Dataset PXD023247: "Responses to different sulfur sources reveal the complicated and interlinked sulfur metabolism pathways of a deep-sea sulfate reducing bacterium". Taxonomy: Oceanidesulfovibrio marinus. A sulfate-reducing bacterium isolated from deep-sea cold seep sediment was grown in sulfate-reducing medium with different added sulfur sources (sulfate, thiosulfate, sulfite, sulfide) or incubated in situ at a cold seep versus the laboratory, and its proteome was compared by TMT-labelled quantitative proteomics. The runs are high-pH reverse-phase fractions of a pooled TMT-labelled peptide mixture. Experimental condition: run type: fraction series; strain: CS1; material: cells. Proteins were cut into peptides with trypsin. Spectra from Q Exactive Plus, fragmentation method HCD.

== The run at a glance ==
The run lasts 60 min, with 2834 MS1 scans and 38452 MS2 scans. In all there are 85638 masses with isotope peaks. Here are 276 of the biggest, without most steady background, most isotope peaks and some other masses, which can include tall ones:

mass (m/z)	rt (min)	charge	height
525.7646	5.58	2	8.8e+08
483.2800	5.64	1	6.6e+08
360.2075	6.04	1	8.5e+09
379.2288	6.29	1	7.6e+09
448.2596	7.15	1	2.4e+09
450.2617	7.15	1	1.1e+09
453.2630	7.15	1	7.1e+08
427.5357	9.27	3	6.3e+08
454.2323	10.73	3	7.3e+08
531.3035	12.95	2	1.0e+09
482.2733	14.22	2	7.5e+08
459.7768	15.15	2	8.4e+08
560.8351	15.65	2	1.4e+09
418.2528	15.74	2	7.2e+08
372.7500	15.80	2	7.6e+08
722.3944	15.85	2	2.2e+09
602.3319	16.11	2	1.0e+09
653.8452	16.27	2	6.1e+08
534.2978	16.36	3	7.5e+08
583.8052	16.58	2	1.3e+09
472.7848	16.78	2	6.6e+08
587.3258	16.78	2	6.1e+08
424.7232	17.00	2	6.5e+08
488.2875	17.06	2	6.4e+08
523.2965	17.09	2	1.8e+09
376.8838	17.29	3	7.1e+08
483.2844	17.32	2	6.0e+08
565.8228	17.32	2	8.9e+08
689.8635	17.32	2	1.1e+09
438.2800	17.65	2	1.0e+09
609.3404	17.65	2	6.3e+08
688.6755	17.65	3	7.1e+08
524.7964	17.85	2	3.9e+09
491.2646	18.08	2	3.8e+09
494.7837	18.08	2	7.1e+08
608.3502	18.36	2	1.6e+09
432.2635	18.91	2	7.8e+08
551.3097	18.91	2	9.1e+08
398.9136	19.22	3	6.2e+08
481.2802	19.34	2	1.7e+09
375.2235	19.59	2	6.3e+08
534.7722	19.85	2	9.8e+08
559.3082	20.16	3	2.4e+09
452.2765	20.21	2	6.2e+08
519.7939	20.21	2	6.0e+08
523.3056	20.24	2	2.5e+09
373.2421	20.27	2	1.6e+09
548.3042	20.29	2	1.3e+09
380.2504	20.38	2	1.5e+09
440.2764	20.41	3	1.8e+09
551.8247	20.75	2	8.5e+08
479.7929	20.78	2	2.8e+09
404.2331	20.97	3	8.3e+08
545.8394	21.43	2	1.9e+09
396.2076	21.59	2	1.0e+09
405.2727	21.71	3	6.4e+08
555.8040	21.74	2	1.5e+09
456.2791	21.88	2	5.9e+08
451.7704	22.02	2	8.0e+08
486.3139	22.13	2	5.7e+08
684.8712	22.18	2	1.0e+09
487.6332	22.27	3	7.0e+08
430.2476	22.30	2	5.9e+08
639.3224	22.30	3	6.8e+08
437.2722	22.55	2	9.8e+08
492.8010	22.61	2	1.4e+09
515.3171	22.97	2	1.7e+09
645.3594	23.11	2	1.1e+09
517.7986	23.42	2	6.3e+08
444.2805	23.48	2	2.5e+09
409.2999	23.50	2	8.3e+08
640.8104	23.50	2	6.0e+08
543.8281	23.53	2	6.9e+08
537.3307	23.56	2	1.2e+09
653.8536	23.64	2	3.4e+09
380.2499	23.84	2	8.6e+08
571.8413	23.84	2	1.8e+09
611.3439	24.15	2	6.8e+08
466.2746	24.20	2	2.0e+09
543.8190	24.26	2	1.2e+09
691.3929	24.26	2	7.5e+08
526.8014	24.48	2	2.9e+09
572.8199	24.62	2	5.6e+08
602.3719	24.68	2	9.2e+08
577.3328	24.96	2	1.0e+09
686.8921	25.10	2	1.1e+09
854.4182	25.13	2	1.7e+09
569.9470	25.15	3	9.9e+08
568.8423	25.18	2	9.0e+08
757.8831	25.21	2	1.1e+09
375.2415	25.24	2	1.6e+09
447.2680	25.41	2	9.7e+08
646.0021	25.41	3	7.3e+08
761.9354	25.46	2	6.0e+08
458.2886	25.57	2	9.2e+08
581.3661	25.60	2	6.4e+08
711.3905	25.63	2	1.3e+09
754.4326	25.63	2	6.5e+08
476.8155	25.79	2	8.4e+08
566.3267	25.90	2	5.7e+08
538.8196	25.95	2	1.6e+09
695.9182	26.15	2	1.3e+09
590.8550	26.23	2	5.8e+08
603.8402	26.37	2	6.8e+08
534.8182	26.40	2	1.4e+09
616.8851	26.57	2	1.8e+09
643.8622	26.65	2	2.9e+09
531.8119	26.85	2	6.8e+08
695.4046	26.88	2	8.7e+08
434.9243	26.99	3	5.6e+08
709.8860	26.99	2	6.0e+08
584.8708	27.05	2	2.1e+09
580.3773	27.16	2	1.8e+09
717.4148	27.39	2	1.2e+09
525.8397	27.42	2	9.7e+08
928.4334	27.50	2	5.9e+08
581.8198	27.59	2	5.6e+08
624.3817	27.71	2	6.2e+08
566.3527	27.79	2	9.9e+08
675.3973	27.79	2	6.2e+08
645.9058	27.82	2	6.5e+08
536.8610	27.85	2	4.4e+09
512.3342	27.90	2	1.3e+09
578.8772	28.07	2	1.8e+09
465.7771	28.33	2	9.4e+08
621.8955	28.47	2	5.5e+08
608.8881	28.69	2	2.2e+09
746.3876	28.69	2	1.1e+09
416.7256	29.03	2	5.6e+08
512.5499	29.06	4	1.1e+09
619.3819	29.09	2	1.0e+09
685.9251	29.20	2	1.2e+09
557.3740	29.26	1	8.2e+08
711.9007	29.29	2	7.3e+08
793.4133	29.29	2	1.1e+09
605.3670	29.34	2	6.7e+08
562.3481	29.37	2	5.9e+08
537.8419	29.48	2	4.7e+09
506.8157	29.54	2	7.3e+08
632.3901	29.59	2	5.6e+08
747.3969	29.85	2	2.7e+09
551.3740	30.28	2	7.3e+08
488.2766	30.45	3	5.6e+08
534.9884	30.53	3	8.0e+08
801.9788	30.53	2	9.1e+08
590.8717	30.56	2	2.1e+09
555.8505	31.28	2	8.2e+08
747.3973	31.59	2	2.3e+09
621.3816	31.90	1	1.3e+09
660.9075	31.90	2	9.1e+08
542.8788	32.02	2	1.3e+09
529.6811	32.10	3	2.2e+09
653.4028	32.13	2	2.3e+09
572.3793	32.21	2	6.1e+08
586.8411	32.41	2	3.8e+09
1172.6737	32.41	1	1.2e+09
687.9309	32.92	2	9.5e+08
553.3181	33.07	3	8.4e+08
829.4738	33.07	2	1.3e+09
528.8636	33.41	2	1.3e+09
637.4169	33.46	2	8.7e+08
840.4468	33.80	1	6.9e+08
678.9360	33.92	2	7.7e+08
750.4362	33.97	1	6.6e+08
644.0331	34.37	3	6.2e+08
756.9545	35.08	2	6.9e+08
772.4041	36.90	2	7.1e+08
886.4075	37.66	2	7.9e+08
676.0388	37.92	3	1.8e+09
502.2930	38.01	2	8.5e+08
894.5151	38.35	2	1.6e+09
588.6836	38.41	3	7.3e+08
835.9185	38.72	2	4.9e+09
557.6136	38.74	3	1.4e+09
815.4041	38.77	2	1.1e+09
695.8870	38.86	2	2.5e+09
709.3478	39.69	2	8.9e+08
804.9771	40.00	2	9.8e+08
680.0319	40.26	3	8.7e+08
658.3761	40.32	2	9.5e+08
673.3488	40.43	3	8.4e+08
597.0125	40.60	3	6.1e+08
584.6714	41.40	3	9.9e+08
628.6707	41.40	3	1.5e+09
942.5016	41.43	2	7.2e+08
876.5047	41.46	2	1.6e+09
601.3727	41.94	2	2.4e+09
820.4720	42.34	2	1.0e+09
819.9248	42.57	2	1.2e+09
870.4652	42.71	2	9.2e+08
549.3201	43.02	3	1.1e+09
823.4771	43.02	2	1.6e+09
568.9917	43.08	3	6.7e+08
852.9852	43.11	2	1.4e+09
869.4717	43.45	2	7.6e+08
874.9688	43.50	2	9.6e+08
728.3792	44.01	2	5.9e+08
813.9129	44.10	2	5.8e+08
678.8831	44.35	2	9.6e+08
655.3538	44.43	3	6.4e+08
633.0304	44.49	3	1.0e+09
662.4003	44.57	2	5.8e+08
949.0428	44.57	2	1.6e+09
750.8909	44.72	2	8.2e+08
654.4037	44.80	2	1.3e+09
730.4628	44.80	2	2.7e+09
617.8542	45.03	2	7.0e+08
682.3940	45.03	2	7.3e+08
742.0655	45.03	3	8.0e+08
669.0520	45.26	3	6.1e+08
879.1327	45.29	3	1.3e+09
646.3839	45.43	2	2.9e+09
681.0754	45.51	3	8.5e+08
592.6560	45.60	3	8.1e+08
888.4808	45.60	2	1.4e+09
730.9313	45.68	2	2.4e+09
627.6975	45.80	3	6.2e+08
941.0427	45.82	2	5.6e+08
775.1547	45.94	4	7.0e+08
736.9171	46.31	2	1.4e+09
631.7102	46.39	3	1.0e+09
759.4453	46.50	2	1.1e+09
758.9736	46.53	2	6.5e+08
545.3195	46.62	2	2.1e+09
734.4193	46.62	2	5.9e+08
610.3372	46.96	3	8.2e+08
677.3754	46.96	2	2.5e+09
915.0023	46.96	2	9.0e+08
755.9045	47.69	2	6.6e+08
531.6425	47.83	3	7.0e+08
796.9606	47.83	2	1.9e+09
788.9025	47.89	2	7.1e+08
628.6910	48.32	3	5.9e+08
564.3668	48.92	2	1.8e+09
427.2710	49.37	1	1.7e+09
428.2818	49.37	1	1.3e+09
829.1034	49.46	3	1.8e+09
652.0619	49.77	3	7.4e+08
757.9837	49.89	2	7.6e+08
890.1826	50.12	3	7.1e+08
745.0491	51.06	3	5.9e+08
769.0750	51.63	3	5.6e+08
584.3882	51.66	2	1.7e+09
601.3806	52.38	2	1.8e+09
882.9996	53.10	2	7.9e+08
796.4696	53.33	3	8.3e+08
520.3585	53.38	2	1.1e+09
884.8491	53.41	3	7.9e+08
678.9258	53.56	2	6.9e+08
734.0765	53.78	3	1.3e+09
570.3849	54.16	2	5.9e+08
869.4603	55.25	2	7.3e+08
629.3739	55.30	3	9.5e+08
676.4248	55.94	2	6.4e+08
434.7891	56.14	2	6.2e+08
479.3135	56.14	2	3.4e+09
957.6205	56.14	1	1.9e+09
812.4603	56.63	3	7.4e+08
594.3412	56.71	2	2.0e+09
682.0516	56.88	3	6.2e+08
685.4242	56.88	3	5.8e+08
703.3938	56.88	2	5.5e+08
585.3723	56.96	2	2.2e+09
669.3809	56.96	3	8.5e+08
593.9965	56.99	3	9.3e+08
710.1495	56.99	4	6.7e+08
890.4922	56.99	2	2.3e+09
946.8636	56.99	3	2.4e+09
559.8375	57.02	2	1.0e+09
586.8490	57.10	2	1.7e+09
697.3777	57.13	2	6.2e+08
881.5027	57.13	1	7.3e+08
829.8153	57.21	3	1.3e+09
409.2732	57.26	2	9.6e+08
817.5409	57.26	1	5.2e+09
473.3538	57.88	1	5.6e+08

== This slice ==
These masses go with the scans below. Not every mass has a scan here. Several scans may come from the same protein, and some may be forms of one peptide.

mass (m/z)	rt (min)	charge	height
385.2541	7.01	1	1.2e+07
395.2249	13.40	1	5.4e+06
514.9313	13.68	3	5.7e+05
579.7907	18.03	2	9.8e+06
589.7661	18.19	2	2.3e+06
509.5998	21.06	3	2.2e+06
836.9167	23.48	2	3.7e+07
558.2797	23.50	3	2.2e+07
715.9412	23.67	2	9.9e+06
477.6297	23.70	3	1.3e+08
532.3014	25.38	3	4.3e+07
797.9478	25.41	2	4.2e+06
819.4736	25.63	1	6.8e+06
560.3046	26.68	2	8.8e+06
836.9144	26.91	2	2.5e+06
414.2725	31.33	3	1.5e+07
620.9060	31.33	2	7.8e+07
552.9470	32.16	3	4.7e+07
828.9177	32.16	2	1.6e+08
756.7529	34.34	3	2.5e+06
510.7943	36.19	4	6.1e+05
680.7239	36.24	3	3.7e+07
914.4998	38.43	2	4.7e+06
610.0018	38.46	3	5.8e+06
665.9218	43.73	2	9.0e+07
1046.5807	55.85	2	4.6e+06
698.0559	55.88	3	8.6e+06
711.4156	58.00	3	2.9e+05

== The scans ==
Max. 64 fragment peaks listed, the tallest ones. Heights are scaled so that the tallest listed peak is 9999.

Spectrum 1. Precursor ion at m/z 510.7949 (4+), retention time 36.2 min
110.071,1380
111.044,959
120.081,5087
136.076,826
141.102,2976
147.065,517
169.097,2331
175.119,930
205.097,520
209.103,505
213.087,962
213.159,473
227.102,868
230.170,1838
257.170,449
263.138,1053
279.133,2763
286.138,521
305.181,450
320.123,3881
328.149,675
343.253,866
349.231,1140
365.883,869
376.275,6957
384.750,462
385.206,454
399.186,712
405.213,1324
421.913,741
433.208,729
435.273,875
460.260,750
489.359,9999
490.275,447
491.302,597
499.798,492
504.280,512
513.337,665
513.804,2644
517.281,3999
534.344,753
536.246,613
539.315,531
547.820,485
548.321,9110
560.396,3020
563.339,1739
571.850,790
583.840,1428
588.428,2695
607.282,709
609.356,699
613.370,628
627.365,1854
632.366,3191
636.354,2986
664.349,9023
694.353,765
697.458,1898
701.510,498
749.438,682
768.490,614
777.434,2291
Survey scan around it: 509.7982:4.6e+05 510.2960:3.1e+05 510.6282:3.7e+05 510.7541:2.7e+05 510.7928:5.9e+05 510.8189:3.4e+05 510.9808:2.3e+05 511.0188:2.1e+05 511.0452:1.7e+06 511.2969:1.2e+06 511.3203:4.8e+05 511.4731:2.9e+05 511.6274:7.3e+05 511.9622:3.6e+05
Marked peaks:
* 110.071 = immonium H
* 120.081 = immonium F
* 141.102 = internal-PA-CO
* 169.097 = internal-PA
* 205.097 = internal-GF
* 209.103 = internal-AH
* 227.102 = internal-PE
* 230.170 = tag ion
* 328.149 = internal-PET
* 349.231 = y4++
* 365.883 = y8+++
* 376.275 = y1
* 384.750 = y5++
* 399.186 = internal-APET
* 421.913 = y10+++
* 435.273 = y6++
* 460.260 = b2
* 489.359 = y2
* 499.798 = y7++
* 517.281 = b3
* 536.246 = internal-PETAH
* 539.315 = y8-H2O++
* 548.321 = y8++
* 560.396 = y3
* 583.840 = y9++
* 607.282 = internal-PETAHA
* 632.366 = y10++
* 636.354 = a4
* 664.349 = b4
* 697.458 = y4
* 749.438 = a5
* 768.490 = y5
* 777.434 = b5
Ranking:
1) (tmt)-TEGFLPAPETAHAIK(tmt) (prob. 0.99)
From: Tryptophan synthase beta chain (trpB, A0ABX6NIE9)

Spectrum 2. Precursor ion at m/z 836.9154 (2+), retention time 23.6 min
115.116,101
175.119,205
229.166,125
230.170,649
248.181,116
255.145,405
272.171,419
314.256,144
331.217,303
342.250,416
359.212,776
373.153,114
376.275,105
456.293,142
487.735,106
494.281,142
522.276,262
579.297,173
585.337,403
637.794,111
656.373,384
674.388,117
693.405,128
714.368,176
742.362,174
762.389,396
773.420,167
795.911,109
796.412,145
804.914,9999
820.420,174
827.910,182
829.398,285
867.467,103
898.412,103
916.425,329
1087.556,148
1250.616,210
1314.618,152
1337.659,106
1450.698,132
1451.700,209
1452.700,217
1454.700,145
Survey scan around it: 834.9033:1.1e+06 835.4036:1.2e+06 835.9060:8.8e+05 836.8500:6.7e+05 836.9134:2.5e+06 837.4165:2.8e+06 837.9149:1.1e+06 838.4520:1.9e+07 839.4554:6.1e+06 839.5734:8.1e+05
Marked peaks:
* 175.119 = y1
* 230.170 = tag ion
* 255.145 = y2-NH3
* 272.171 = y2
* 331.217 = a1
* 359.212 = b1
* 373.153 = internal-PM(ox)Q
* 494.281 = a2
* 522.276 = b2
* 579.297 = b3
* 693.405 = y6-CH4SO
* 714.368 = a4
* 742.362 = b4
* 804.914 = precursor-CH4SO++
* 827.910 = precursor-H2O++
* 829.398 = b5
* 867.467 = y8-CH4SO
* 898.412 = b6-H2O
* 916.425 = b6
* 1087.556 = y10-CH4SO
* 1250.616 = y11-CH4SO
* 1314.618 = y11
* 1337.659 = b10-CH4SO
Ranking:
1) (tmt)-EYGYSSPM(ox)QIPR (prob. 0.99)
From: Large ribosomal subunit protein uL5 (rplE, A0A6P1ZE47)

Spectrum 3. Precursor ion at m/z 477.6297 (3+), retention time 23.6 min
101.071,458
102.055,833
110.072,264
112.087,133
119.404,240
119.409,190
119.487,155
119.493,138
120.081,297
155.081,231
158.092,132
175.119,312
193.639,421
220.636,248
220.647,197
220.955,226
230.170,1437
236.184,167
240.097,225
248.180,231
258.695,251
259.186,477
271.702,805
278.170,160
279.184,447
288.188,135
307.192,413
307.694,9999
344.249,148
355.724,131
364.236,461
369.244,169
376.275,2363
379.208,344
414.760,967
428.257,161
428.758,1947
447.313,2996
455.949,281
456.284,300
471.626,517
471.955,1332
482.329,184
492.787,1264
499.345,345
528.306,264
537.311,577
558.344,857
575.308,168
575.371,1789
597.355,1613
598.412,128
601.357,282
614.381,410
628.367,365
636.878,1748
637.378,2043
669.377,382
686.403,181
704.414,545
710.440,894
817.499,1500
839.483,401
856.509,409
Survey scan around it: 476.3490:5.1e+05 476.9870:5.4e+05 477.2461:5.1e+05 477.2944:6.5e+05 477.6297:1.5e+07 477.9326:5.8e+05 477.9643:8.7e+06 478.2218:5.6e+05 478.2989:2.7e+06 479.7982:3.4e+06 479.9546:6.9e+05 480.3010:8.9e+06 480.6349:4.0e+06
Marked peaks:
* 101.071 = immonium Q
* 102.055 = immonium E
* 112.087 = immonium R-NH3
* 193.639 = b1++
* 230.170 = tag ion
* 288.188 = y3++
* 307.694 = b3++
* 355.724 = b4-NH3++
* 364.236 = b4++
* 376.275 = y1
* 428.758 = b5++
* 447.313 = y2
* 471.626 = precursor-H2O+++
* 471.955 = precursor-NH3+++
* 482.329 = b2-NH3
* 492.787 = b6++
* 528.306 = b7++
* 558.344 = y3-NH3
* 575.371 = y3
* 597.355 = b3-NH3
* 614.381 = b3
* 686.403 = y4-H2O
* 704.414 = y4
* 710.440 = b4-NH3
* 817.499 = y5
* 839.483 = b5-NH3
* 856.509 = b5
Ranking:
1) (tmt)-RLDLEQAK(tmt) (prob. 0.99)
From: Peptide chain release factor 2 (prfB, A0A6P1ZCF1)

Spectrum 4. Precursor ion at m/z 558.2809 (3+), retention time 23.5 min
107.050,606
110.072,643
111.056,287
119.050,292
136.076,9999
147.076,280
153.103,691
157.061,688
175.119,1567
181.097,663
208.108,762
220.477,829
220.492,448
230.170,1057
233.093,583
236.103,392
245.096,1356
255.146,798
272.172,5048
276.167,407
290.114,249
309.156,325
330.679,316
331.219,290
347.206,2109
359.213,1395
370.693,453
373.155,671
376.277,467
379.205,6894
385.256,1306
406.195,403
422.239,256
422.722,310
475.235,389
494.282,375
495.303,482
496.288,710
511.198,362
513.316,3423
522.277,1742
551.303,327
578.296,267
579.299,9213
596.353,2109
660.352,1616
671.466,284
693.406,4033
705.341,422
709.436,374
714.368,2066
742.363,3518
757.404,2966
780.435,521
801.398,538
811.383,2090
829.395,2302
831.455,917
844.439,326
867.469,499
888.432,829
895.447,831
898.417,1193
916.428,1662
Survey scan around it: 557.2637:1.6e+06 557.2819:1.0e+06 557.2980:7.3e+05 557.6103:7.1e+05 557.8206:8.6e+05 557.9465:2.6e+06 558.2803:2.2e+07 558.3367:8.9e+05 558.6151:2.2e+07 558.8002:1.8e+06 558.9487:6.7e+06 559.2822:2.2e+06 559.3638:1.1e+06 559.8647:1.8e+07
Same neutral mass as scan 2, at another charge and at about the same time. The peaks in common include scan 2's b1, b2, b3, b4, b5, b6, y1 and y2.
Marked peaks:
* 136.076 = immonium Y
* 175.119 = y1
* 230.170 = tag ion
* 245.096 = internal-PM(ox)
* 255.146 = y2-NH3
* 272.172 = y2
* 330.679 = y5++
* 331.219 = a1
* 347.206 = y6-CH4SO++
* 359.213 = b1
* 370.693 = y6-NH3++
* 373.155 = internal-PM(ox)Q
* 379.205 = y6++
* 385.256 = y3
* 422.722 = y7++
* 494.282 = a2
* 495.303 = y4-H2O
* 496.288 = y4-NH3
* 513.316 = y4
* 522.277 = b2
* 551.303 = a3
* 579.299 = b3
* 596.353 = y5-CH4SO
* 660.352 = y5
* 693.406 = y6-CH4SO
* 714.368 = a4
* 742.363 = b4
* 757.404 = y6
* 780.435 = y7-CH4SO
* 801.398 = a5
* 811.383 = b5-H2O
* 829.395 = b5
* 844.439 = y7
* 867.469 = y8-CH4SO
* 888.432 = a6
* 898.417 = b6-H2O
* 916.428 = b6
Ranking:
1) (tmt)-EYGYSSPM(ox)QIPR (prob. 0.99)
From: Large ribosomal subunit protein uL5 (rplE, A0A6P1ZE47)

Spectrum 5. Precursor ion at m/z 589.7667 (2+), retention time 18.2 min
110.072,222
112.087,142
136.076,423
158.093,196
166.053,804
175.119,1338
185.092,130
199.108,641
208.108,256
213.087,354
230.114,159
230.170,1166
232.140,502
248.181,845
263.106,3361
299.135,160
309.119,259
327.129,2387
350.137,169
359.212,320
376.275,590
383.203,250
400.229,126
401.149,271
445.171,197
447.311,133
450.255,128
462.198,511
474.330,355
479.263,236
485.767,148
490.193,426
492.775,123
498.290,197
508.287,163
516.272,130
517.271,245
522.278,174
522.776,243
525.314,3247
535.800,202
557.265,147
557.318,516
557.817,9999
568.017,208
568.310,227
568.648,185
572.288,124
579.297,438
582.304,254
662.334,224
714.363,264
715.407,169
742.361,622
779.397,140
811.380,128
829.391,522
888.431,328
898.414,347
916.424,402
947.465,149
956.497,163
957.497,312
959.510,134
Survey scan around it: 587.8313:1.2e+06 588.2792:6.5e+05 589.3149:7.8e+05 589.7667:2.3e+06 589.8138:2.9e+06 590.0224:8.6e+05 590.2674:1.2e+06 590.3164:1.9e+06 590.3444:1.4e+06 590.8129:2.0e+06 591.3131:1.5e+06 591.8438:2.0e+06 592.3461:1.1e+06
Compared with scan 2, the neutral mass is about 494.30 Da lighter. The peaks in common include that scan's b1, b2, b3, b4, b5 and b6.
Marked peaks:
* 136.076 = immonium Y
* 166.053 = y1
* 199.108 = y2-CH4SO
* 230.170 = tag ion
* 263.106 = y2
* 350.137 = y3
* 359.212 = b1
* 522.278 = b2
* 579.297 = b3
* 714.363 = a4
* 742.361 = b4
* 811.380 = b5-H2O
* 829.391 = b5
* 888.431 = a6
* 898.414 = b6-H2O
* 916.424 = b6
Ranking:
1) (tmt)-EYGYSSPM(ox) (prob. 0.99)
From: Large ribosomal subunit protein uL5 (rplE, A0A6P1ZE47)

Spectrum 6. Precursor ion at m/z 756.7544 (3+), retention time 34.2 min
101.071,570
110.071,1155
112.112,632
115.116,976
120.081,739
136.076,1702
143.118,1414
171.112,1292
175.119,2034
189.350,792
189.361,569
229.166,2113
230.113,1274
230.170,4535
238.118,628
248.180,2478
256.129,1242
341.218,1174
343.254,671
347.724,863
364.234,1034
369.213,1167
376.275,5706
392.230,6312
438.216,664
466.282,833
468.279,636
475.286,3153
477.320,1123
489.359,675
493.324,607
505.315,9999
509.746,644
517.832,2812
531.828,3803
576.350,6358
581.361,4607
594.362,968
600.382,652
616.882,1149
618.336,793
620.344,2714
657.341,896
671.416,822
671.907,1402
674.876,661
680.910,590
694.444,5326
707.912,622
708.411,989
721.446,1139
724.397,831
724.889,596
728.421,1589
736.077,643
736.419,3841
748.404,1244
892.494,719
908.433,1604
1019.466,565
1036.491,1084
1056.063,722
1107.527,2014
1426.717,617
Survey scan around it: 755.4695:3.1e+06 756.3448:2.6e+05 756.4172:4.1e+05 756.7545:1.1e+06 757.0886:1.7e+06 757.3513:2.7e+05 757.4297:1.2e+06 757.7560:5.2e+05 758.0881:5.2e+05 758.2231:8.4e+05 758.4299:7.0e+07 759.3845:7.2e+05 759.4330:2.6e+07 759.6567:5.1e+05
Marked peaks:
* 101.071 = immonium Q
* 110.071 = immonium H
* 143.118 = internal-GI-CO
* 171.112 = internal-GI
* 230.170 = tag ion
* 238.118 = internal-PTG-H2O
* 256.129 = internal-PTG
* 341.218 = internal-GIVA
* 343.254 = b1
* 347.724 = b4++
* 369.213 = internal-IPTG
* 376.275 = y1
* 466.282 = b7-H2O++
* 468.279 = internal-PTGIV
* 475.286 = b7++
* 505.315 = y2
* 509.746 = y6-H2O++
* 531.828 = b8++
* 581.361 = b3
* 616.882 = b10++
* 620.344 = y3
* 671.907 = b11-H2O++
* 680.910 = b11++
* 694.444 = b4
* 748.404 = y4
* 908.433 = y5
* 1019.466 = y6-NH3
* 1036.491 = y6
* 1107.527 = y7
Ranking:
1) (tmt)-ITHIPTGIVAQC(cam)QN(deam)EK(tmt) (prob. 0.99)
From: Peptide chain release factor 2 (prfB, A0A6P1ZCF1)

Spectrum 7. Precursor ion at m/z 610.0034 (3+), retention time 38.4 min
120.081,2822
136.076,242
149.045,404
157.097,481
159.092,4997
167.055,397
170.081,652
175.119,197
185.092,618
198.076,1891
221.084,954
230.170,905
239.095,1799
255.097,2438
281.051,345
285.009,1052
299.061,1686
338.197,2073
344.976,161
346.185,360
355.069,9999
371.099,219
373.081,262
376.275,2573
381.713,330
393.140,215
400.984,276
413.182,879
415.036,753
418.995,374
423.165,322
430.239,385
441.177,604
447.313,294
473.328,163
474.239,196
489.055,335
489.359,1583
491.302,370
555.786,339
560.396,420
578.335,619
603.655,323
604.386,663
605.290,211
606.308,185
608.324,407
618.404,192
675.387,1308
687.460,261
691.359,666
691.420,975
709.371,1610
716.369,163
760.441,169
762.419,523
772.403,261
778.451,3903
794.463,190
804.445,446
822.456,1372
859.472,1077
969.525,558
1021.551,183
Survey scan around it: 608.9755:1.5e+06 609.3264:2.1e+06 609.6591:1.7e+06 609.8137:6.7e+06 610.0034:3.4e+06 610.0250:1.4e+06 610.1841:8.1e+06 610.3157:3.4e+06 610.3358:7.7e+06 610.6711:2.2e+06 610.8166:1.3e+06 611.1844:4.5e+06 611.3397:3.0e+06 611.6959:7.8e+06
Marked peaks:
* 120.081 = immonium F
* 136.076 = immonium Y
* 230.170 = tag ion
* 338.197 = y4++
* 376.275 = y1
* 381.713 = y5++
* 430.239 = y6++
* 491.302 = y2
* 578.335 = y3
* 608.324 = b4
* 675.387 = y4
* 691.359 = b5-H2O
* 709.371 = b5
* 762.419 = y5
* 794.463 = a6
* 804.445 = b6-H2O
* 822.456 = b6
* 859.472 = y6
* 969.525 = b7
Ranking:
1) (tmt)-SYGATIFPSPSDK(tmt) (prob. 0.99)
From: Tryptophan synthase beta chain (trpB, A0ABX6NIE9)

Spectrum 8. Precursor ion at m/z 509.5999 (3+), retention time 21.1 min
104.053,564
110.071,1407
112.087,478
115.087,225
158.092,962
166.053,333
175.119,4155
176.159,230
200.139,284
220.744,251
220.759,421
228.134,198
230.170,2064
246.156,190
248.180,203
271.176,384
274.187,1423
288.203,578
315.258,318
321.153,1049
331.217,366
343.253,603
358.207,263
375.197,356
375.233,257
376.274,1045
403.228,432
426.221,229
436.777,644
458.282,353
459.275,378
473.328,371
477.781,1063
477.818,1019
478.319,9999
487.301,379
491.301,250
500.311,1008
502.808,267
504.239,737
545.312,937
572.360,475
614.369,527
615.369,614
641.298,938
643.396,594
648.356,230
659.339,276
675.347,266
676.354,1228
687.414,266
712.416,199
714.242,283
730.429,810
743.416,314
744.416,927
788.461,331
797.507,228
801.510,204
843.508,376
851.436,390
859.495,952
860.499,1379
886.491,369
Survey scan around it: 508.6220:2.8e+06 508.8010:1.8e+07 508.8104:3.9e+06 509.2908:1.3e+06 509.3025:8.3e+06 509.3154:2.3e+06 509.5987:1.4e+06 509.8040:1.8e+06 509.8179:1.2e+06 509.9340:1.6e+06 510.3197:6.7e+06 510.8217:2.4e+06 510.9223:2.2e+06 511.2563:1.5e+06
Marked peaks:
* 104.053 = immonium M
* 110.071 = immonium H
* 112.087 = immonium R-NH3
* 158.092 = y1-NH3
* 175.119 = y1
* 230.170 = tag ion
* 321.153 = y5++
* 375.197 = y3
* 426.221 = y7++
* 458.282 = b2
* 504.239 = y4
* 545.312 = b3
* 641.298 = y5
* 648.356 = a4
* 676.354 = b4
* 851.436 = y7
* 886.491 = b6
Ranking:
1) (tmt)-VESMPLHEAER (prob. 0.99)
From: HDOD domain-containing protein (DQK91_12115, A0A6P1ZFJ6)
Further peaks fit a co-eluting peptide: (tmt)-TQIASLR/2 at m/z 509.32, with y2 288.203, y3 375.233, b2 459.275, b3 572.360, b4 643.396, y6 687.414, b5 730.429, b6 843.508

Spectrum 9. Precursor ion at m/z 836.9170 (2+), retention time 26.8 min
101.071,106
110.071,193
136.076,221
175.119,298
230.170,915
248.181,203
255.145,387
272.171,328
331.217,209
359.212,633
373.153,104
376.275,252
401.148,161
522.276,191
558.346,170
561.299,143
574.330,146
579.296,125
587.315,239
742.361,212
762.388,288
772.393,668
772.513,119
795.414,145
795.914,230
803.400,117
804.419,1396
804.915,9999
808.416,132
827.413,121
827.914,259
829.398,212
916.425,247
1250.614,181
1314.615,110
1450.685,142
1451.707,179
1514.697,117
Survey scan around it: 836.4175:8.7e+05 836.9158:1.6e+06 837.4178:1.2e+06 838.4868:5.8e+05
Same neutral mass as scan 4, in a different charge state, but 3 min later. The peaks in common include that scan's b1, b2, b3, b4, b5, b6, y1 and y2.
Marked peaks:
* 101.071 = immonium Q
* 136.076 = immonium Y
* 175.119 = y1
* 230.170 = tag ion
* 255.145 = y2-NH3
* 272.171 = y2
* 331.217 = a1
* 359.212 = b1
* 522.276 = b2
* 579.296 = b3
* 742.361 = b4
* 804.915 = precursor-CH4SO++
* 827.413 = y7-NH3
* 827.914 = precursor-H2O++
* 829.398 = b5
* 916.425 = b6
* 1250.614 = y11-CH4SO
* 1314.615 = y11
Ranking:
1) (tmt)-EYGYSSPM(ox)QIPR (prob. 0.99)
From: Large ribosomal subunit protein uL5 (rplE, A0A6P1ZE47)

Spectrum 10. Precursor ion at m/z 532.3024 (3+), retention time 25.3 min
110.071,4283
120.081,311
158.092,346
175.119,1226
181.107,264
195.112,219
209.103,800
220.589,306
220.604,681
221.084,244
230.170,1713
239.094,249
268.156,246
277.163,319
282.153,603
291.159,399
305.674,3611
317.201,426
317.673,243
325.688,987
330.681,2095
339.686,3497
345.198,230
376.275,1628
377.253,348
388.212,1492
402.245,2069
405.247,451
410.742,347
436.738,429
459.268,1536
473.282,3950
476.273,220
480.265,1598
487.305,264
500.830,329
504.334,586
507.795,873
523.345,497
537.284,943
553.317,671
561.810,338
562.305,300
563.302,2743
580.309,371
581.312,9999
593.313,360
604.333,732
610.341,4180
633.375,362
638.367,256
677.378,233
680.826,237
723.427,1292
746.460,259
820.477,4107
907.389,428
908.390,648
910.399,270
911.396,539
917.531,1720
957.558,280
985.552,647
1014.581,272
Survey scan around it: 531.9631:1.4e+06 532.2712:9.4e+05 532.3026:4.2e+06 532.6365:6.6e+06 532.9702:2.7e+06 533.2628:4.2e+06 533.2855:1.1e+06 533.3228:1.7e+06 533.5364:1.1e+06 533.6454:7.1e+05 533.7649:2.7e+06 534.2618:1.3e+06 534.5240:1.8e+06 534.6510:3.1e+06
Marked peaks:
* 110.071 = immonium H
* 158.092 = y1-NH3
* 175.119 = y1
* 181.107 = internal-HA-CO
* 195.112 = internal-PP
* 209.103 = internal-HA
* 230.170 = tag ion
* 305.674 = y6++
* 317.201 = b1
* 402.245 = y4
* 405.247 = internal-PPPI
* 410.742 = y8++
* 459.268 = y9++
* 473.282 = y5
* 480.265 = b2
* 507.795 = y10++
* 553.317 = a3
* 561.810 = b8++
* 563.302 = b3-H2O
* 581.312 = b3
* 593.313 = y6-NH3
* 610.341 = y6
* 723.427 = y7
* 820.477 = y8
* 917.531 = y9
* 957.558 = a7
* 985.552 = b7
* 1014.581 = y10
Ranking:
1) (tmt)-SYTPPPIHAGGLR (prob. 0.99)
From: Tryptophan synthase beta chain (trpB, A0ABX6NIE9)

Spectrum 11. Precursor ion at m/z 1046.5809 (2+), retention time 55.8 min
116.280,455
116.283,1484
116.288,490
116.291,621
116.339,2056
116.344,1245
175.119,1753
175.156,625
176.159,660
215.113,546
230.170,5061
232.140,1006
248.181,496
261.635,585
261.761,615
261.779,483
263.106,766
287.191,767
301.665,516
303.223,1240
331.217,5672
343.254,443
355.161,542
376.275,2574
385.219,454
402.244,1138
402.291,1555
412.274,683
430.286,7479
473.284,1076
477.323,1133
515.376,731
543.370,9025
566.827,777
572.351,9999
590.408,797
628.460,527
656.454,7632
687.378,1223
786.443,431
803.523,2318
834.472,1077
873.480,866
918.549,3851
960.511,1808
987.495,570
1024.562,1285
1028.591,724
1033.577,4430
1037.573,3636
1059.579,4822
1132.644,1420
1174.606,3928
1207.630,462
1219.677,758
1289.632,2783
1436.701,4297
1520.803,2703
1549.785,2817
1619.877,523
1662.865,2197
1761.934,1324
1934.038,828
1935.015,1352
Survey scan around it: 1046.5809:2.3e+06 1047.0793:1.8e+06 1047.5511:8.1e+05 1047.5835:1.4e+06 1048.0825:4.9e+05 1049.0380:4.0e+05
Marked peaks:
* 175.119 = y1
* 215.113 = y2-NH3
* 230.170 = tag ion
* 232.140 = y2
* 303.223 = a1
* 331.217 = b1
* 385.219 = y4-NH3
* 402.244 = y4
* 402.291 = a2
* 412.274 = b2-H2O
* 430.286 = b2
* 473.284 = y5
* 515.376 = a3
* 543.370 = b3
* 572.351 = y6
* 628.460 = a4
* 656.454 = b4
* 687.378 = y7
* 786.443 = y8
* 803.523 = b5
* 873.480 = y9
* 918.549 = b6
* 960.511 = y10
* 1033.577 = b7
* 1037.573 = precursor-H2O++
* 1059.579 = y11
* 1132.644 = b8
* 1174.606 = y12
* 1219.677 = b9
* 1289.632 = y13
* 1436.701 = y14
* 1520.803 = b12
* 1549.785 = y15
* 1619.877 = b13
* 1662.865 = y16
* 1761.934 = y17
Ranking:
1) (tmt)-TVLLFDDVSSVDVAGLGR (prob. 0.99)
From: Diaminopimelate epimerase (dapF, A0A6P1ZCQ3)

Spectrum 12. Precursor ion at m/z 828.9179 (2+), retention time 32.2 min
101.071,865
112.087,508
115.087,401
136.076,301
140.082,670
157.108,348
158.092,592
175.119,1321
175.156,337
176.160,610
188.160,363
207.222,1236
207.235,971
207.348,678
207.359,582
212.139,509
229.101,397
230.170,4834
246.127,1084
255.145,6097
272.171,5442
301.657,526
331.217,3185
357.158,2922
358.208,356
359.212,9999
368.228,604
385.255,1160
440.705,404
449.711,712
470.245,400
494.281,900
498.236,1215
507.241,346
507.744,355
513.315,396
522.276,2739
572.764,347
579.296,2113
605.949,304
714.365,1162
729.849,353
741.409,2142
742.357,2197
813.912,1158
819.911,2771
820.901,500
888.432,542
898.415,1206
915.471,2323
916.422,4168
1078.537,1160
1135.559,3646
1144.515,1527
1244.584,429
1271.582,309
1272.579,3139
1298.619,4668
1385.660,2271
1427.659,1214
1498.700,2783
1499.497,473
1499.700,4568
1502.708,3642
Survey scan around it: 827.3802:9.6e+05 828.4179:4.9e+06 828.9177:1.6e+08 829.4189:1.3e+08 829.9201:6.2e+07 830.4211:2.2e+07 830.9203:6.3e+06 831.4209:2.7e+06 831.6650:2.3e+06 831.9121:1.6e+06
Compared with scan 2, this peptide measures about 15.99 Da lighter. Recurring here: that scan's b1, b2, b3, b4, b6, y1 and y2. Moved by the same mass: that scan's y11 to 1298.619.
Marked peaks:
* 101.071 = immonium Q
* 112.087 = immonium R-NH3
* 136.076 = immonium Y
* 157.108 = y1-H2O
* 158.092 = y1-NH3
* 175.119 = y1
* 229.101 = internal-PM
* 230.170 = tag ion
* 255.145 = y2-NH3
* 272.171 = y2
* 331.217 = a1
* 357.158 = internal-PMQ
* 359.212 = b1
* 368.228 = y3-NH3
* 385.255 = y3
* 470.245 = internal-PMQI
* 494.281 = a2
* 513.315 = y4
* 522.276 = b2
* 579.296 = b3
* 714.365 = a4
* 741.409 = y6
* 742.357 = b4
* 819.911 = precursor-H2O++
* 888.432 = a6
* 898.415 = b6-H2O
* 915.471 = y8
* 916.422 = b6
* 1078.537 = y9
* 1135.559 = y10
* 1144.515 = b8
* 1244.584 = a9
* 1272.579 = b9
* 1298.619 = y11
* 1385.660 = b10
Ranking:
1) (tmt)-EYGYSSPMQIPR (prob. 0.99)
From: Large ribosomal subunit protein uL5 (rplE, A0A6P1ZE47)

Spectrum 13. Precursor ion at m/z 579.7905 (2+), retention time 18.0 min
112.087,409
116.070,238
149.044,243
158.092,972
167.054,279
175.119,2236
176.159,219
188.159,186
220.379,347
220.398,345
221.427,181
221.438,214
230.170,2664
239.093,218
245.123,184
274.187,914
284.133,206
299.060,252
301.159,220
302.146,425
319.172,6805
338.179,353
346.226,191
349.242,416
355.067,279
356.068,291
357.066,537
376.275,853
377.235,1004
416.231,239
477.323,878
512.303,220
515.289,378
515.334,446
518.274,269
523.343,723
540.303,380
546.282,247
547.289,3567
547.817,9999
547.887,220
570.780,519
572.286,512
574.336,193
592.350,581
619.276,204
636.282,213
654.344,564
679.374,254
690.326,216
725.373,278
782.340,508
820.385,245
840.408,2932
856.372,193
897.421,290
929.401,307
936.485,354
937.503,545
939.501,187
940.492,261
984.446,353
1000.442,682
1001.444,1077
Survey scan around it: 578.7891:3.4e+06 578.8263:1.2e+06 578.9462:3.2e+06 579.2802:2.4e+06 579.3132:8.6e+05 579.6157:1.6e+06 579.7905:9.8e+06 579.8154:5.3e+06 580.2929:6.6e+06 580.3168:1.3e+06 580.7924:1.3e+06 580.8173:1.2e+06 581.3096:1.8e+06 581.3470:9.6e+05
Marked peaks:
* 112.087 = immonium R-NH3
* 158.092 = y1-NH3
* 175.119 = y1
* 230.170 = tag ion
* 245.123 = y2-NH3
* 301.159 = y3-H2O
* 302.146 = y3-NH3
* 319.172 = y3
* 349.242 = a1
* 377.235 = b1
* 512.303 = a2
* 540.303 = b2
* 570.780 = precursor-H2O++
* 619.276 = y6
* 654.344 = b3
* 725.373 = b4
* 782.340 = y7
* 840.408 = b5
* 897.421 = b6
* 984.446 = b7
Ranking:
1) (tmt)-FYNADGSR (prob. 0.99)
From: Diaminopimelate epimerase (dapF, A0A6P1ZCQ3)

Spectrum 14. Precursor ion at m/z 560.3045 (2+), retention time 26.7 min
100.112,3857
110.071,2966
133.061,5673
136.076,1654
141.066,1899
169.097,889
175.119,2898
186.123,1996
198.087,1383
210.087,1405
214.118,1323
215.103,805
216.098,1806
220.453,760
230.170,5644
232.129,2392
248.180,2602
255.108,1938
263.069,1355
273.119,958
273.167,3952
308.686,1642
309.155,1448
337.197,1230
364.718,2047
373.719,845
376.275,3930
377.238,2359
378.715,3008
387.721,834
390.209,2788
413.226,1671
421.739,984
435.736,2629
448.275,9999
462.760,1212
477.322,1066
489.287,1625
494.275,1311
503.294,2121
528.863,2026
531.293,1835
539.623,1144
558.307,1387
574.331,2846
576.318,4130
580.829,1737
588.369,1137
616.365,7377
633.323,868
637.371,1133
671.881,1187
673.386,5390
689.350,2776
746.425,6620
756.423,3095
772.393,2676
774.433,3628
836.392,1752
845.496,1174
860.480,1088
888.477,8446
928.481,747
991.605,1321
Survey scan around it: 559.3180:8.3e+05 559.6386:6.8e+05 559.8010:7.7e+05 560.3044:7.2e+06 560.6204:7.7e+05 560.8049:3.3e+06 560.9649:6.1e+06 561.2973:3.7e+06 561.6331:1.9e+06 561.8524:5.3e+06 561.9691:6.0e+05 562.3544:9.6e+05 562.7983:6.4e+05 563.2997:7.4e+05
Marked peaks:
* 133.061 = y1
* 214.118 = y2-H2O
* 215.103 = y2-NH3
* 230.170 = tag ion
* 232.129 = y2
* 255.108 = internal-GTN-H2O
* 273.119 = internal-GTN
* 377.238 = b1
* 448.275 = b2
* 588.369 = a4
* 616.365 = b4
* 673.386 = b5
* 756.423 = b6-H2O
* 774.433 = b6
* 860.480 = a7
* 888.477 = b7
Ranking:
1) (tmt)-FAPAGTNVN (prob. 0.99)
From: Diaminopimelate epimerase (dapF, A0A6P1ZCQ3)

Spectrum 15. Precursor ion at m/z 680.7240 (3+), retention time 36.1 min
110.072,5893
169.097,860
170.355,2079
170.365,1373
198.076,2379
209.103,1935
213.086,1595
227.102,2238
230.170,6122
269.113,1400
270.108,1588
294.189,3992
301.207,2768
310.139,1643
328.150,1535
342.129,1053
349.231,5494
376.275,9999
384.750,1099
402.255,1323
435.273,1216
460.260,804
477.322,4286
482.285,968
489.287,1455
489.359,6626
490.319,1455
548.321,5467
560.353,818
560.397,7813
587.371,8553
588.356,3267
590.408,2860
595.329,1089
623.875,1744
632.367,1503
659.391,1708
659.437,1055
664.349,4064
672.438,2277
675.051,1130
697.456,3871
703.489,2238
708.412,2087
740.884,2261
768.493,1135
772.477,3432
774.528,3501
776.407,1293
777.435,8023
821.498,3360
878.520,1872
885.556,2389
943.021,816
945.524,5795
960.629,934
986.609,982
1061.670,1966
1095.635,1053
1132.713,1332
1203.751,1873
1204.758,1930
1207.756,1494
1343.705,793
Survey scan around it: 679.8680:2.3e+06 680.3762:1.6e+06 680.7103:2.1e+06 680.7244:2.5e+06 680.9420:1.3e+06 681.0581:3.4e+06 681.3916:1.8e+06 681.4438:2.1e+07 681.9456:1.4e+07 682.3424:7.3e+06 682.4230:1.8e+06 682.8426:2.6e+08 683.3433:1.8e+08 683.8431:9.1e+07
The same neutral mass as scan 1, in a different charge state and at about the same time. Shared peaks include scan 1's y3, y4, y4++, y5, y5++, y6++, y8++ and y10++.
Marked peaks:
* 110.072 = immonium H
* 169.097 = internal-PA
* 209.103 = internal-AH
* 227.102 = internal-PE
* 230.170 = tag ion
* 310.139 = internal-PET-H2O
* 328.150 = internal-PET
* 349.231 = y4++
* 376.275 = y1
* 384.750 = y5++
* 435.273 = y6++
* 460.260 = b2
* 489.287 = a3
* 489.359 = y2
* 548.321 = y8++
* 560.397 = y3
* 632.367 = y10++
* 664.349 = b4
* 675.051 = precursor-NH3+++
* 697.456 = y4
* 740.884 = b12++
* 768.493 = y5
* 776.407 = b13++
* 777.435 = b5
* 945.524 = b7
* 1095.635 = y8
* 1343.705 = b11
Ranking:
1) (tmt)-TEGFLPAPETAHAIK(tmt) (prob. 0.99)
From: Tryptophan synthase beta chain (trpB, A0ABX6NIE9)

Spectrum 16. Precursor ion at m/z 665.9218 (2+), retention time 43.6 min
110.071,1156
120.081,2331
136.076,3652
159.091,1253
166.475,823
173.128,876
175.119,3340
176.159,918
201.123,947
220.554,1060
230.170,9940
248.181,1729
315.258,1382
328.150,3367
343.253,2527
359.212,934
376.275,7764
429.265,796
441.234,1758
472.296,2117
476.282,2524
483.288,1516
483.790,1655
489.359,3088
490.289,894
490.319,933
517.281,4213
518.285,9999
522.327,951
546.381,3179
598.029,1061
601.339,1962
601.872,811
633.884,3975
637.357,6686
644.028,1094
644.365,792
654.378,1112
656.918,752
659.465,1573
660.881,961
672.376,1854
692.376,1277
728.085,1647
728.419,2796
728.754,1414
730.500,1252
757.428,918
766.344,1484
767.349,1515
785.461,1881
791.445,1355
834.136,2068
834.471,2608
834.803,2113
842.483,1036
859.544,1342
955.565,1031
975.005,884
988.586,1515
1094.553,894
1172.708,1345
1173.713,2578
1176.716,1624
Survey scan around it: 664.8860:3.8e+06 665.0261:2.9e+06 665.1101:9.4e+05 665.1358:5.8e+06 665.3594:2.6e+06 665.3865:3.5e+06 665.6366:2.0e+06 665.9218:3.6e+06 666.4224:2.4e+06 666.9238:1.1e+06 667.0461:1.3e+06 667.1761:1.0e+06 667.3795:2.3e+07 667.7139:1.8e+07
Marked peaks:
* 230.170 = tag ion
* 315.258 = a1
* 343.253 = b1
* 376.275 = y1
* 472.296 = b2
* 489.359 = y2
* 546.381 = y3
* 601.339 = b3
* 656.918 = precursor-H2O++
* 659.465 = y4
* 672.376 = b4
* 730.500 = y5
* 785.461 = b5
* 842.483 = b6
* 859.544 = y6
* 955.565 = b7
* 988.586 = y7
Ranking:
1) (tmt)-LEEALGLK(tmt) (prob. 0.55)
2) (tmt)-IEEALGLK(tmt) (prob. 0.45)
The sequence fits with Ile and with Leu.
From: Tryptophan synthase beta chain (trpB, A0ABX6NIE9)

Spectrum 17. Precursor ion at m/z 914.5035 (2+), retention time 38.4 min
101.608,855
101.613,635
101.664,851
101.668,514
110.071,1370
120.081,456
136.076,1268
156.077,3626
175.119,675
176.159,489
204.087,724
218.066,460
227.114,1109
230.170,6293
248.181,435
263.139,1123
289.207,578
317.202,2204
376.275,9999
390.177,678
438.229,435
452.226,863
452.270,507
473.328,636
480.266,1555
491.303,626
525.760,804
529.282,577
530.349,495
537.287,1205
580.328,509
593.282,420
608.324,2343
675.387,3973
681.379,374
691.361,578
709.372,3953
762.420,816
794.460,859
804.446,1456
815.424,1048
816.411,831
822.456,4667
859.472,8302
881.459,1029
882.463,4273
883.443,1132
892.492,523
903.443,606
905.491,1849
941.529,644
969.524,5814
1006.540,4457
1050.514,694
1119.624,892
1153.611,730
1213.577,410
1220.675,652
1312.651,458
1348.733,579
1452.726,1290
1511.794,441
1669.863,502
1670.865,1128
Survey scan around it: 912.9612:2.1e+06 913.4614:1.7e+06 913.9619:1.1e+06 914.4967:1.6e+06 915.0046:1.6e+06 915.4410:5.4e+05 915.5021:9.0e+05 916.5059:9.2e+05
Same neutral mass as scan 7, in a different charge state and at about the same time. The peaks in common include that scan's b5, b6, b7, y1, y2, y4, y5 and y6.
Marked peaks:
* 120.081 = immonium F
* 136.076 = immonium Y
* 230.170 = tag ion
* 289.207 = a1
* 317.202 = b1
* 376.275 = y1
* 452.270 = a2
* 480.266 = b2
* 491.303 = y2
* 537.287 = b3
* 580.328 = a4
* 608.324 = b4
* 675.387 = y4
* 681.379 = a5
* 691.361 = b5-H2O
* 709.372 = b5
* 762.420 = y5
* 794.460 = a6
* 804.446 = b6-H2O
* 822.456 = b6
* 859.472 = y6
* 905.491 = precursor-H2O++
* 941.529 = a7
* 969.524 = b7
* 1006.540 = y7
* 1119.624 = y8
* 1153.611 = b9
* 1220.675 = y9
* 1348.733 = y11
* 1452.726 = b12
* 1511.794 = y12
Ranking:
1) (tmt)-SYGATIFPSPSDK(tmt) (prob. 0.99)
From: Tryptophan synthase beta chain (trpB, A0ABX6NIE9)

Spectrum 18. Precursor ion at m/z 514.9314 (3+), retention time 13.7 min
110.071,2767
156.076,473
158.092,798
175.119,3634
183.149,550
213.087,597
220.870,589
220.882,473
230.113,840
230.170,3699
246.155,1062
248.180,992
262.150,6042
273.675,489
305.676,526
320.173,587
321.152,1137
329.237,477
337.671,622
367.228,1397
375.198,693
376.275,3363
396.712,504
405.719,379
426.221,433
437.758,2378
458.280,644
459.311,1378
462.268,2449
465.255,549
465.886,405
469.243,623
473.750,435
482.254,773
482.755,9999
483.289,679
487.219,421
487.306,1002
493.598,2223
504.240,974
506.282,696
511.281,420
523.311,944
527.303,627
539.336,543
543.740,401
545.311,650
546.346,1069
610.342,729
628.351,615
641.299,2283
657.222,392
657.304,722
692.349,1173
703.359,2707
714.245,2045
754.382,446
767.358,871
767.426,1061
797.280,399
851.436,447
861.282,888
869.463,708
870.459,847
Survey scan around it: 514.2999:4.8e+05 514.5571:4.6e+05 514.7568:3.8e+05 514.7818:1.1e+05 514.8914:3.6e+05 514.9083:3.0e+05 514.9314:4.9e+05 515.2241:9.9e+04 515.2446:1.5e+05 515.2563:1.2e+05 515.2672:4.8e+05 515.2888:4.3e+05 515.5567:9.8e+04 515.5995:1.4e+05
Relative to scan 8, this peptide measures about 15.99 Da heavier. Recurring here: that scan's b3, y1, y3, y4, y5, y5++, y7 and y7++. Moved by the same mass: scan 8's b4 to 692.349.
Marked peaks:
* 110.071 = immonium H
* 158.092 = y1-NH3
* 175.119 = y1
* 230.170 = tag ion
* 321.152 = y5++
* 329.237 = b1
* 375.198 = y3
* 426.221 = y7++
* 458.280 = b2
* 493.598 = precursor-CH4SO+++
* 504.240 = y4
* 527.303 = b3-H2O
* 545.311 = b3
* 628.351 = b4-CH4SO
* 641.299 = y5
* 692.349 = b4
* 754.382 = y6
* 851.436 = y7
Ranking:
1) (tmt)-VESM(ox)PLHEAER (prob. 0.99)
From: HDOD domain-containing protein (DQK91_12115, A0A6P1ZFJ6)

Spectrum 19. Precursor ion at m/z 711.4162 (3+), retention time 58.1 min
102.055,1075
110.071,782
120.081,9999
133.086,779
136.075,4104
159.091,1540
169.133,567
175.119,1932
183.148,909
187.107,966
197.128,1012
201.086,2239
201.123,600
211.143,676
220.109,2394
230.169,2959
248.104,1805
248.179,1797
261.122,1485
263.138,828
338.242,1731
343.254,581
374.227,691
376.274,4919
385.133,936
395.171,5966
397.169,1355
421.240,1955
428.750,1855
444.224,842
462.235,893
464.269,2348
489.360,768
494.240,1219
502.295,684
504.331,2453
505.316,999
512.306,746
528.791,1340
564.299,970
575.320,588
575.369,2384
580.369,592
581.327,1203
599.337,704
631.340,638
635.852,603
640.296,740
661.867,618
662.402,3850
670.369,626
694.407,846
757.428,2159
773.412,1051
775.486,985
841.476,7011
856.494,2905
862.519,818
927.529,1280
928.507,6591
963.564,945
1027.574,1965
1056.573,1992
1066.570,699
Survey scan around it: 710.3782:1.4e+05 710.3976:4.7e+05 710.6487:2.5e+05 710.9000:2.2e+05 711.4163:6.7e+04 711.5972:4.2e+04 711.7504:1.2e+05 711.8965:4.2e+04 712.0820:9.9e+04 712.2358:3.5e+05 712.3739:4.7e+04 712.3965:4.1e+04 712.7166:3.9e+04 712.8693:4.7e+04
Marked peaks:
* 102.055 = immonium E
* 230.169 = tag ion
* 343.254 = b1
* 376.274 = y1
* 504.331 = y2
* 575.369 = y3
* 662.402 = y4
* 757.428 = b5
* 775.486 = y5
* 856.494 = b6
* 862.519 = y6
* 927.529 = b7
* 963.564 = y7
* 1056.573 = b8
Ranking:
1) (tmt)-IIDDAVAELTSLSAQK(tmt) (prob. 0.99)
From: Large ribosomal subunit protein uL5 (rplE, A0A6P1ZE47)

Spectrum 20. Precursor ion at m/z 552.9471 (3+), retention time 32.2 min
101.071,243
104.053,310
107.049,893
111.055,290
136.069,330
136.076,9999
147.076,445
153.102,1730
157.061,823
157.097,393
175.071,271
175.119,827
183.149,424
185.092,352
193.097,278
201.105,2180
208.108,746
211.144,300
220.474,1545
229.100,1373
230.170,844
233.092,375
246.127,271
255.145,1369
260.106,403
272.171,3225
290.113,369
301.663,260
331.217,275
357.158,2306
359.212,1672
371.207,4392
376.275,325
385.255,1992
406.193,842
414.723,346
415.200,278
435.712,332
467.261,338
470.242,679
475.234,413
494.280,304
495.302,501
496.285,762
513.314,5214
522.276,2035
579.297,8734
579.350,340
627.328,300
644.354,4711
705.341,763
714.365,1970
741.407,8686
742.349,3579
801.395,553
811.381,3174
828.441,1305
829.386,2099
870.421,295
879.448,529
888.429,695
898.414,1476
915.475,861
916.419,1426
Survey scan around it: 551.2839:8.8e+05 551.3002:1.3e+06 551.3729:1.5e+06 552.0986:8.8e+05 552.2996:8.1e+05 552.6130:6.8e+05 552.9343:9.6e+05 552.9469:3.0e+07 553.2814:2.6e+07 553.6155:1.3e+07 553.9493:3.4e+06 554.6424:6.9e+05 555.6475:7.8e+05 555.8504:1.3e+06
Same neutral mass as scan 12, at another charge and at about the same time. Shared peaks include scan 12's b3, b6, y1, y2, y3, y4, y6 and y8.
Marked peaks:
* 101.071 = immonium Q
* 104.053 = immonium M
* 136.076 = immonium Y
* 147.076 = internal-SS-CO
* 157.061 = internal-SS-H2O
* 157.097 = internal-SP-CO
* 175.071 = internal-SS
* 175.119 = y1
* 183.149 = internal-IP-CO
* 185.092 = internal-SP
* 201.105 = internal-PM-CO
* 211.144 = internal-IP
* 229.100 = internal-PM
* 230.170 = tag ion
* 255.145 = y2-NH3
* 260.106 = internal-MQ
* 272.171 = y2
* 331.217 = a1
* 357.158 = internal-PMQ
* 359.212 = b1
* 371.207 = y6++
* 385.255 = y3
* 414.723 = y7++
* 470.242 = internal-PMQI
* 494.280 = a2
* 495.302 = y4-H2O
* 496.285 = y4-NH3
* 513.314 = y4
* 522.276 = b2
* 579.297 = b3
* 627.328 = y5-NH3
* 644.354 = y5
* 741.407 = y6
* 801.395 = a5
* 811.381 = b5-H2O
* 828.441 = y7
* 829.386 = b5
* 888.429 = a6
* 898.414 = b6-H2O
* 915.475 = y8
* 916.419 = b6
Ranking:
1) (tmt)-EYGYSSPMQIPR (prob. 0.99)
From: Large ribosomal subunit protein uL5 (rplE, A0A6P1ZE47)

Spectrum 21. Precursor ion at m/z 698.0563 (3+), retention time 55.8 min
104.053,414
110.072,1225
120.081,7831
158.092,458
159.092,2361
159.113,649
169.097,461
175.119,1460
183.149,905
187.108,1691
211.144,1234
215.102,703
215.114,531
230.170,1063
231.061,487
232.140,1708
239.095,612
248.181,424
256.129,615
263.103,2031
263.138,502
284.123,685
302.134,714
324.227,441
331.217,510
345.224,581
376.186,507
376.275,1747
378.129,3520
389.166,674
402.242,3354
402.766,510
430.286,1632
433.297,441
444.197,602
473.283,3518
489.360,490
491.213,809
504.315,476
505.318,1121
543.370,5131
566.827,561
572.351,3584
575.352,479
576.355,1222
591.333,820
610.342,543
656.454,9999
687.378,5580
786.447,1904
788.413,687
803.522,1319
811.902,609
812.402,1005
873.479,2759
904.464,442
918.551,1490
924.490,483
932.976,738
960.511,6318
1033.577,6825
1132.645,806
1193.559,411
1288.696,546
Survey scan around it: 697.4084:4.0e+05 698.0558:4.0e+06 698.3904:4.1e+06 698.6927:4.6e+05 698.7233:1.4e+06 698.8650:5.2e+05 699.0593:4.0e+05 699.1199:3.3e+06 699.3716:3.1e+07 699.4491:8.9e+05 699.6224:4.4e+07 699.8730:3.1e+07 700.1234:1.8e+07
Same neutral mass as scan 11, at another charge and at about the same time. Recurring here: that scan's y2, y4, y5, y6, y7, y8, y9 and y10.
Marked peaks:
* 120.081 = immonium F
* 158.092 = y1-NH3
* 159.113 = internal-VS-CO
* 169.097 = internal-VS-H2O
* 175.119 = y1
* 187.108 = internal-VS
* 215.102 = internal-DV
* 215.114 = y2-NH3
* 230.170 = tag ion
* 231.061 = internal-DD
* 232.140 = y2
* 263.103 = internal-FD
* 284.123 = internal-DVS-H2O
* 302.134 = internal-DVS
* 331.217 = b1
* 345.224 = y3
* 376.186 = internal-LFD
* 378.129 = internal-FDD
* 389.166 = internal-DVSS
* 402.242 = y4
* 430.286 = b2
* 473.283 = y5
* 491.213 = internal-LFDD
* 543.370 = b3
* 572.351 = y6
* 656.454 = b4
* 687.378 = y7
* 786.447 = y8
* 803.522 = b5
* 873.479 = y9
* 918.551 = b6
* 960.511 = y10
* 1033.577 = b7
* 1132.645 = b8
* 1288.696 = b10-H2O
Ranking:
1) (tmt)-TVLLFDDVSSVDVAGLGR (prob. 0.99)
From: Diaminopimelate epimerase (dapF, A0A6P1ZCQ3)

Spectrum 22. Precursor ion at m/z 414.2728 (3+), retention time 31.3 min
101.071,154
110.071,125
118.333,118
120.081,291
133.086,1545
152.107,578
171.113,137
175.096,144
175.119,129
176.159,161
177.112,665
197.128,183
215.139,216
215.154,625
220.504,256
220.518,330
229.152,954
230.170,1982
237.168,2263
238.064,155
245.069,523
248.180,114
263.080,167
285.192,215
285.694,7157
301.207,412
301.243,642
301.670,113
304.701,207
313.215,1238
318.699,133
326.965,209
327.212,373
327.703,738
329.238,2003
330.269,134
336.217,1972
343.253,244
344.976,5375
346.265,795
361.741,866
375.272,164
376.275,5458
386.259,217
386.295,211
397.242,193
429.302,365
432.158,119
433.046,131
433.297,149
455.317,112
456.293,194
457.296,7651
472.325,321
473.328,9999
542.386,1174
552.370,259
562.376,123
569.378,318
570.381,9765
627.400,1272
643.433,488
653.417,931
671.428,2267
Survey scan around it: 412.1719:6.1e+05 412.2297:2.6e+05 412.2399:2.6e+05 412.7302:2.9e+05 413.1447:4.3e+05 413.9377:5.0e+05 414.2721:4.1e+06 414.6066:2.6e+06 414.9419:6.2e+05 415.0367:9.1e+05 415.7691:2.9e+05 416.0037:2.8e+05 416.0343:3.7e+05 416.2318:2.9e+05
Marked peaks:
* 101.071 = immonium Q
* 197.128 = internal-LT-H2O
* 215.139 = internal-LT
* 230.170 = tag ion
* 237.168 = y2++
* 285.694 = y3++
* 301.243 = a1
* 327.212 = y4-H2O++
* 327.703 = y4-NH3++
* 329.238 = b1
* 336.217 = y4++
* 376.275 = y1
* 429.302 = a2
* 455.317 = y2-H2O
* 457.296 = b2
* 473.328 = y2
* 542.386 = a3
* 552.370 = b3-H2O
* 570.381 = b3
* 643.433 = a4
* 653.417 = b4-H2O
* 671.428 = b4
Ranking:
1) (tmt)-VQLTPPK(tmt) (prob. 0.99)
From: Diaminopimelate epimerase (dapF, A0A6P1ZCQ3)

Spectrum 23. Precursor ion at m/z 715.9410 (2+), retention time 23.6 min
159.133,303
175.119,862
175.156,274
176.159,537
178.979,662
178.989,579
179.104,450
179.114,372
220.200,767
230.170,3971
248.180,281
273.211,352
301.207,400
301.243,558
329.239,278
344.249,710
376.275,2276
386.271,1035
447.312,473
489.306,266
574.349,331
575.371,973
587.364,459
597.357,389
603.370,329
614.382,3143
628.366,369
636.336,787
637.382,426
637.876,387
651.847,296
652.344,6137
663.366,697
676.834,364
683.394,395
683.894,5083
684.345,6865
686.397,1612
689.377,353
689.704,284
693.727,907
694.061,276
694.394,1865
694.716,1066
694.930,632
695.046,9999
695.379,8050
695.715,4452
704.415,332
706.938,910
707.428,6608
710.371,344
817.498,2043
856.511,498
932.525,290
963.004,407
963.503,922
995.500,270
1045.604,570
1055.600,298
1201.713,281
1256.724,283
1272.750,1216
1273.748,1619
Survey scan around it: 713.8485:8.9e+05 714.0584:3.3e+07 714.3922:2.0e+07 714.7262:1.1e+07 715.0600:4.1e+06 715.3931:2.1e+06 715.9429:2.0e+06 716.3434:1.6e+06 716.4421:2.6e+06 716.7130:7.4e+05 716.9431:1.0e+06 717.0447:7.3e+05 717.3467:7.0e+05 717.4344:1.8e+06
The same neutral mass as scan 3, at another charge and at about the same time. Recurring here: that scan's b3, b5, y1, y2, y3, y4 and y5.
Marked peaks:
* 230.170 = tag ion
* 376.275 = y1
* 386.271 = b1
* 447.312 = y2
* 575.371 = y3
* 597.357 = b3-NH3
* 614.382 = b3
* 686.397 = y4-H2O
* 704.415 = y4
* 706.938 = precursor-H2O++
* 707.428 = precursor-NH3++
* 817.498 = y5
* 856.511 = b5
* 932.525 = y6
* 1045.604 = y7
* 1055.600 = b7
Ranking:
1) (tmt)-RLDLEQAK(tmt) (prob. 0.99)
From: Peptide chain release factor 2 (prfB, A0A6P1ZCF1)

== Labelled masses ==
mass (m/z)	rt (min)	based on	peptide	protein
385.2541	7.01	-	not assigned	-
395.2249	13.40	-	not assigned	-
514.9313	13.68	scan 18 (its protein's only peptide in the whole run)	(tmt)-VESM(ox)PLHEAER	HDOD domain-containing protein (A0A6P1ZFJ6) (rests on one peptide)
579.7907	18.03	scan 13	(tmt)-FYNADGSR	dapF
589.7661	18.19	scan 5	(tmt)-EYGYSSPM(ox)	rplE
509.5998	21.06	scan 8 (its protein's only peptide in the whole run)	(tmt)-VESMPLHEAER	HDOD domain-containing protein (A0A6P1ZFJ6) (rests on one peptide)
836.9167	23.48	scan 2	(tmt)-EYGYSSPM(ox)QIPR	rplE
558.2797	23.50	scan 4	(tmt)-EYGYSSPM(ox)QIPR	rplE
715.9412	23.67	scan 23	(tmt)-RLDLEQAK(tmt)	prfB
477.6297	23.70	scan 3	(tmt)-RLDLEQAK(tmt)	prfB
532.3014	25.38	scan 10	(tmt)-SYTPPPIHAGGLR	trpB
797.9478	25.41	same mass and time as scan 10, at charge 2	(tmt)-SYTPPPIHAGGLR	trpB
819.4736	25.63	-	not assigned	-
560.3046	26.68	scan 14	(tmt)-FAPAGTNVN	dapF
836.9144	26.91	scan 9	(tmt)-EYGYSSPM(ox)QIPR	rplE
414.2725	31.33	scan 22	(tmt)-VQLTPPK(tmt)	dapF
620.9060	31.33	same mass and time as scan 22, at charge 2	(tmt)-VQLTPPK(tmt)	dapF
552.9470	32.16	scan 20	(tmt)-EYGYSSPMQIPR	rplE
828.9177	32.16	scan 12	(tmt)-EYGYSSPMQIPR	rplE
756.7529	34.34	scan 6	(tmt)-ITHIPTGIVAQC(cam)QN(deam)EK(tmt)	prfB
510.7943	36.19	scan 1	(tmt)-TEGFLPAPETAHAIK(tmt)	trpB
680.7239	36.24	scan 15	(tmt)-TEGFLPAPETAHAIK(tmt)	trpB
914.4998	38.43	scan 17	(tmt)-SYGATIFPSPSDK(tmt)	trpB
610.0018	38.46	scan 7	(tmt)-SYGATIFPSPSDK(tmt)	trpB
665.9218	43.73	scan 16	(tmt)-LEEALGLK(tmt) (I or L uncertain)	trpB
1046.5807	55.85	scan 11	(tmt)-TVLLFDDVSSVDVAGLGR	dapF
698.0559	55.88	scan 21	(tmt)-TVLLFDDVSSVDVAGLGR	dapF
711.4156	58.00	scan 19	(tmt)-IIDDAVAELTSLSAQK(tmt)	rplE

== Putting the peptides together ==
- Scans 1, 7, 10, 15, 16 and 17: 4 peptides of Tryptophan synthase beta chain (trpB, A0ABX6NIE9). These scans cover residues 87-94, 175-187, 325-337 and 374-388 of its 446 residues.
- Scans 2, 4, 5, 9, 12, 19 and 20: 3 peptides of Large ribosomal subunit protein uL5 (rplE, A0A6P1ZE47). These scans cover residues 19-30 and 49-64 of its 179 residues.
- Scans 3, 6 and 23: 2 peptides of Peptide chain release factor 2 (prfB, A0A6P1ZCF1). These scans cover residues 24-31 and 263-278 of its 371 residues.
- Scans 11, 13, 14, 21 and 22: 4 peptides of Diaminopimelate epimerase (dapF, A0A6P1ZCQ3). These scans cover residues 60-67, 114-120, 147-164 and 172-180 of its 269 residues.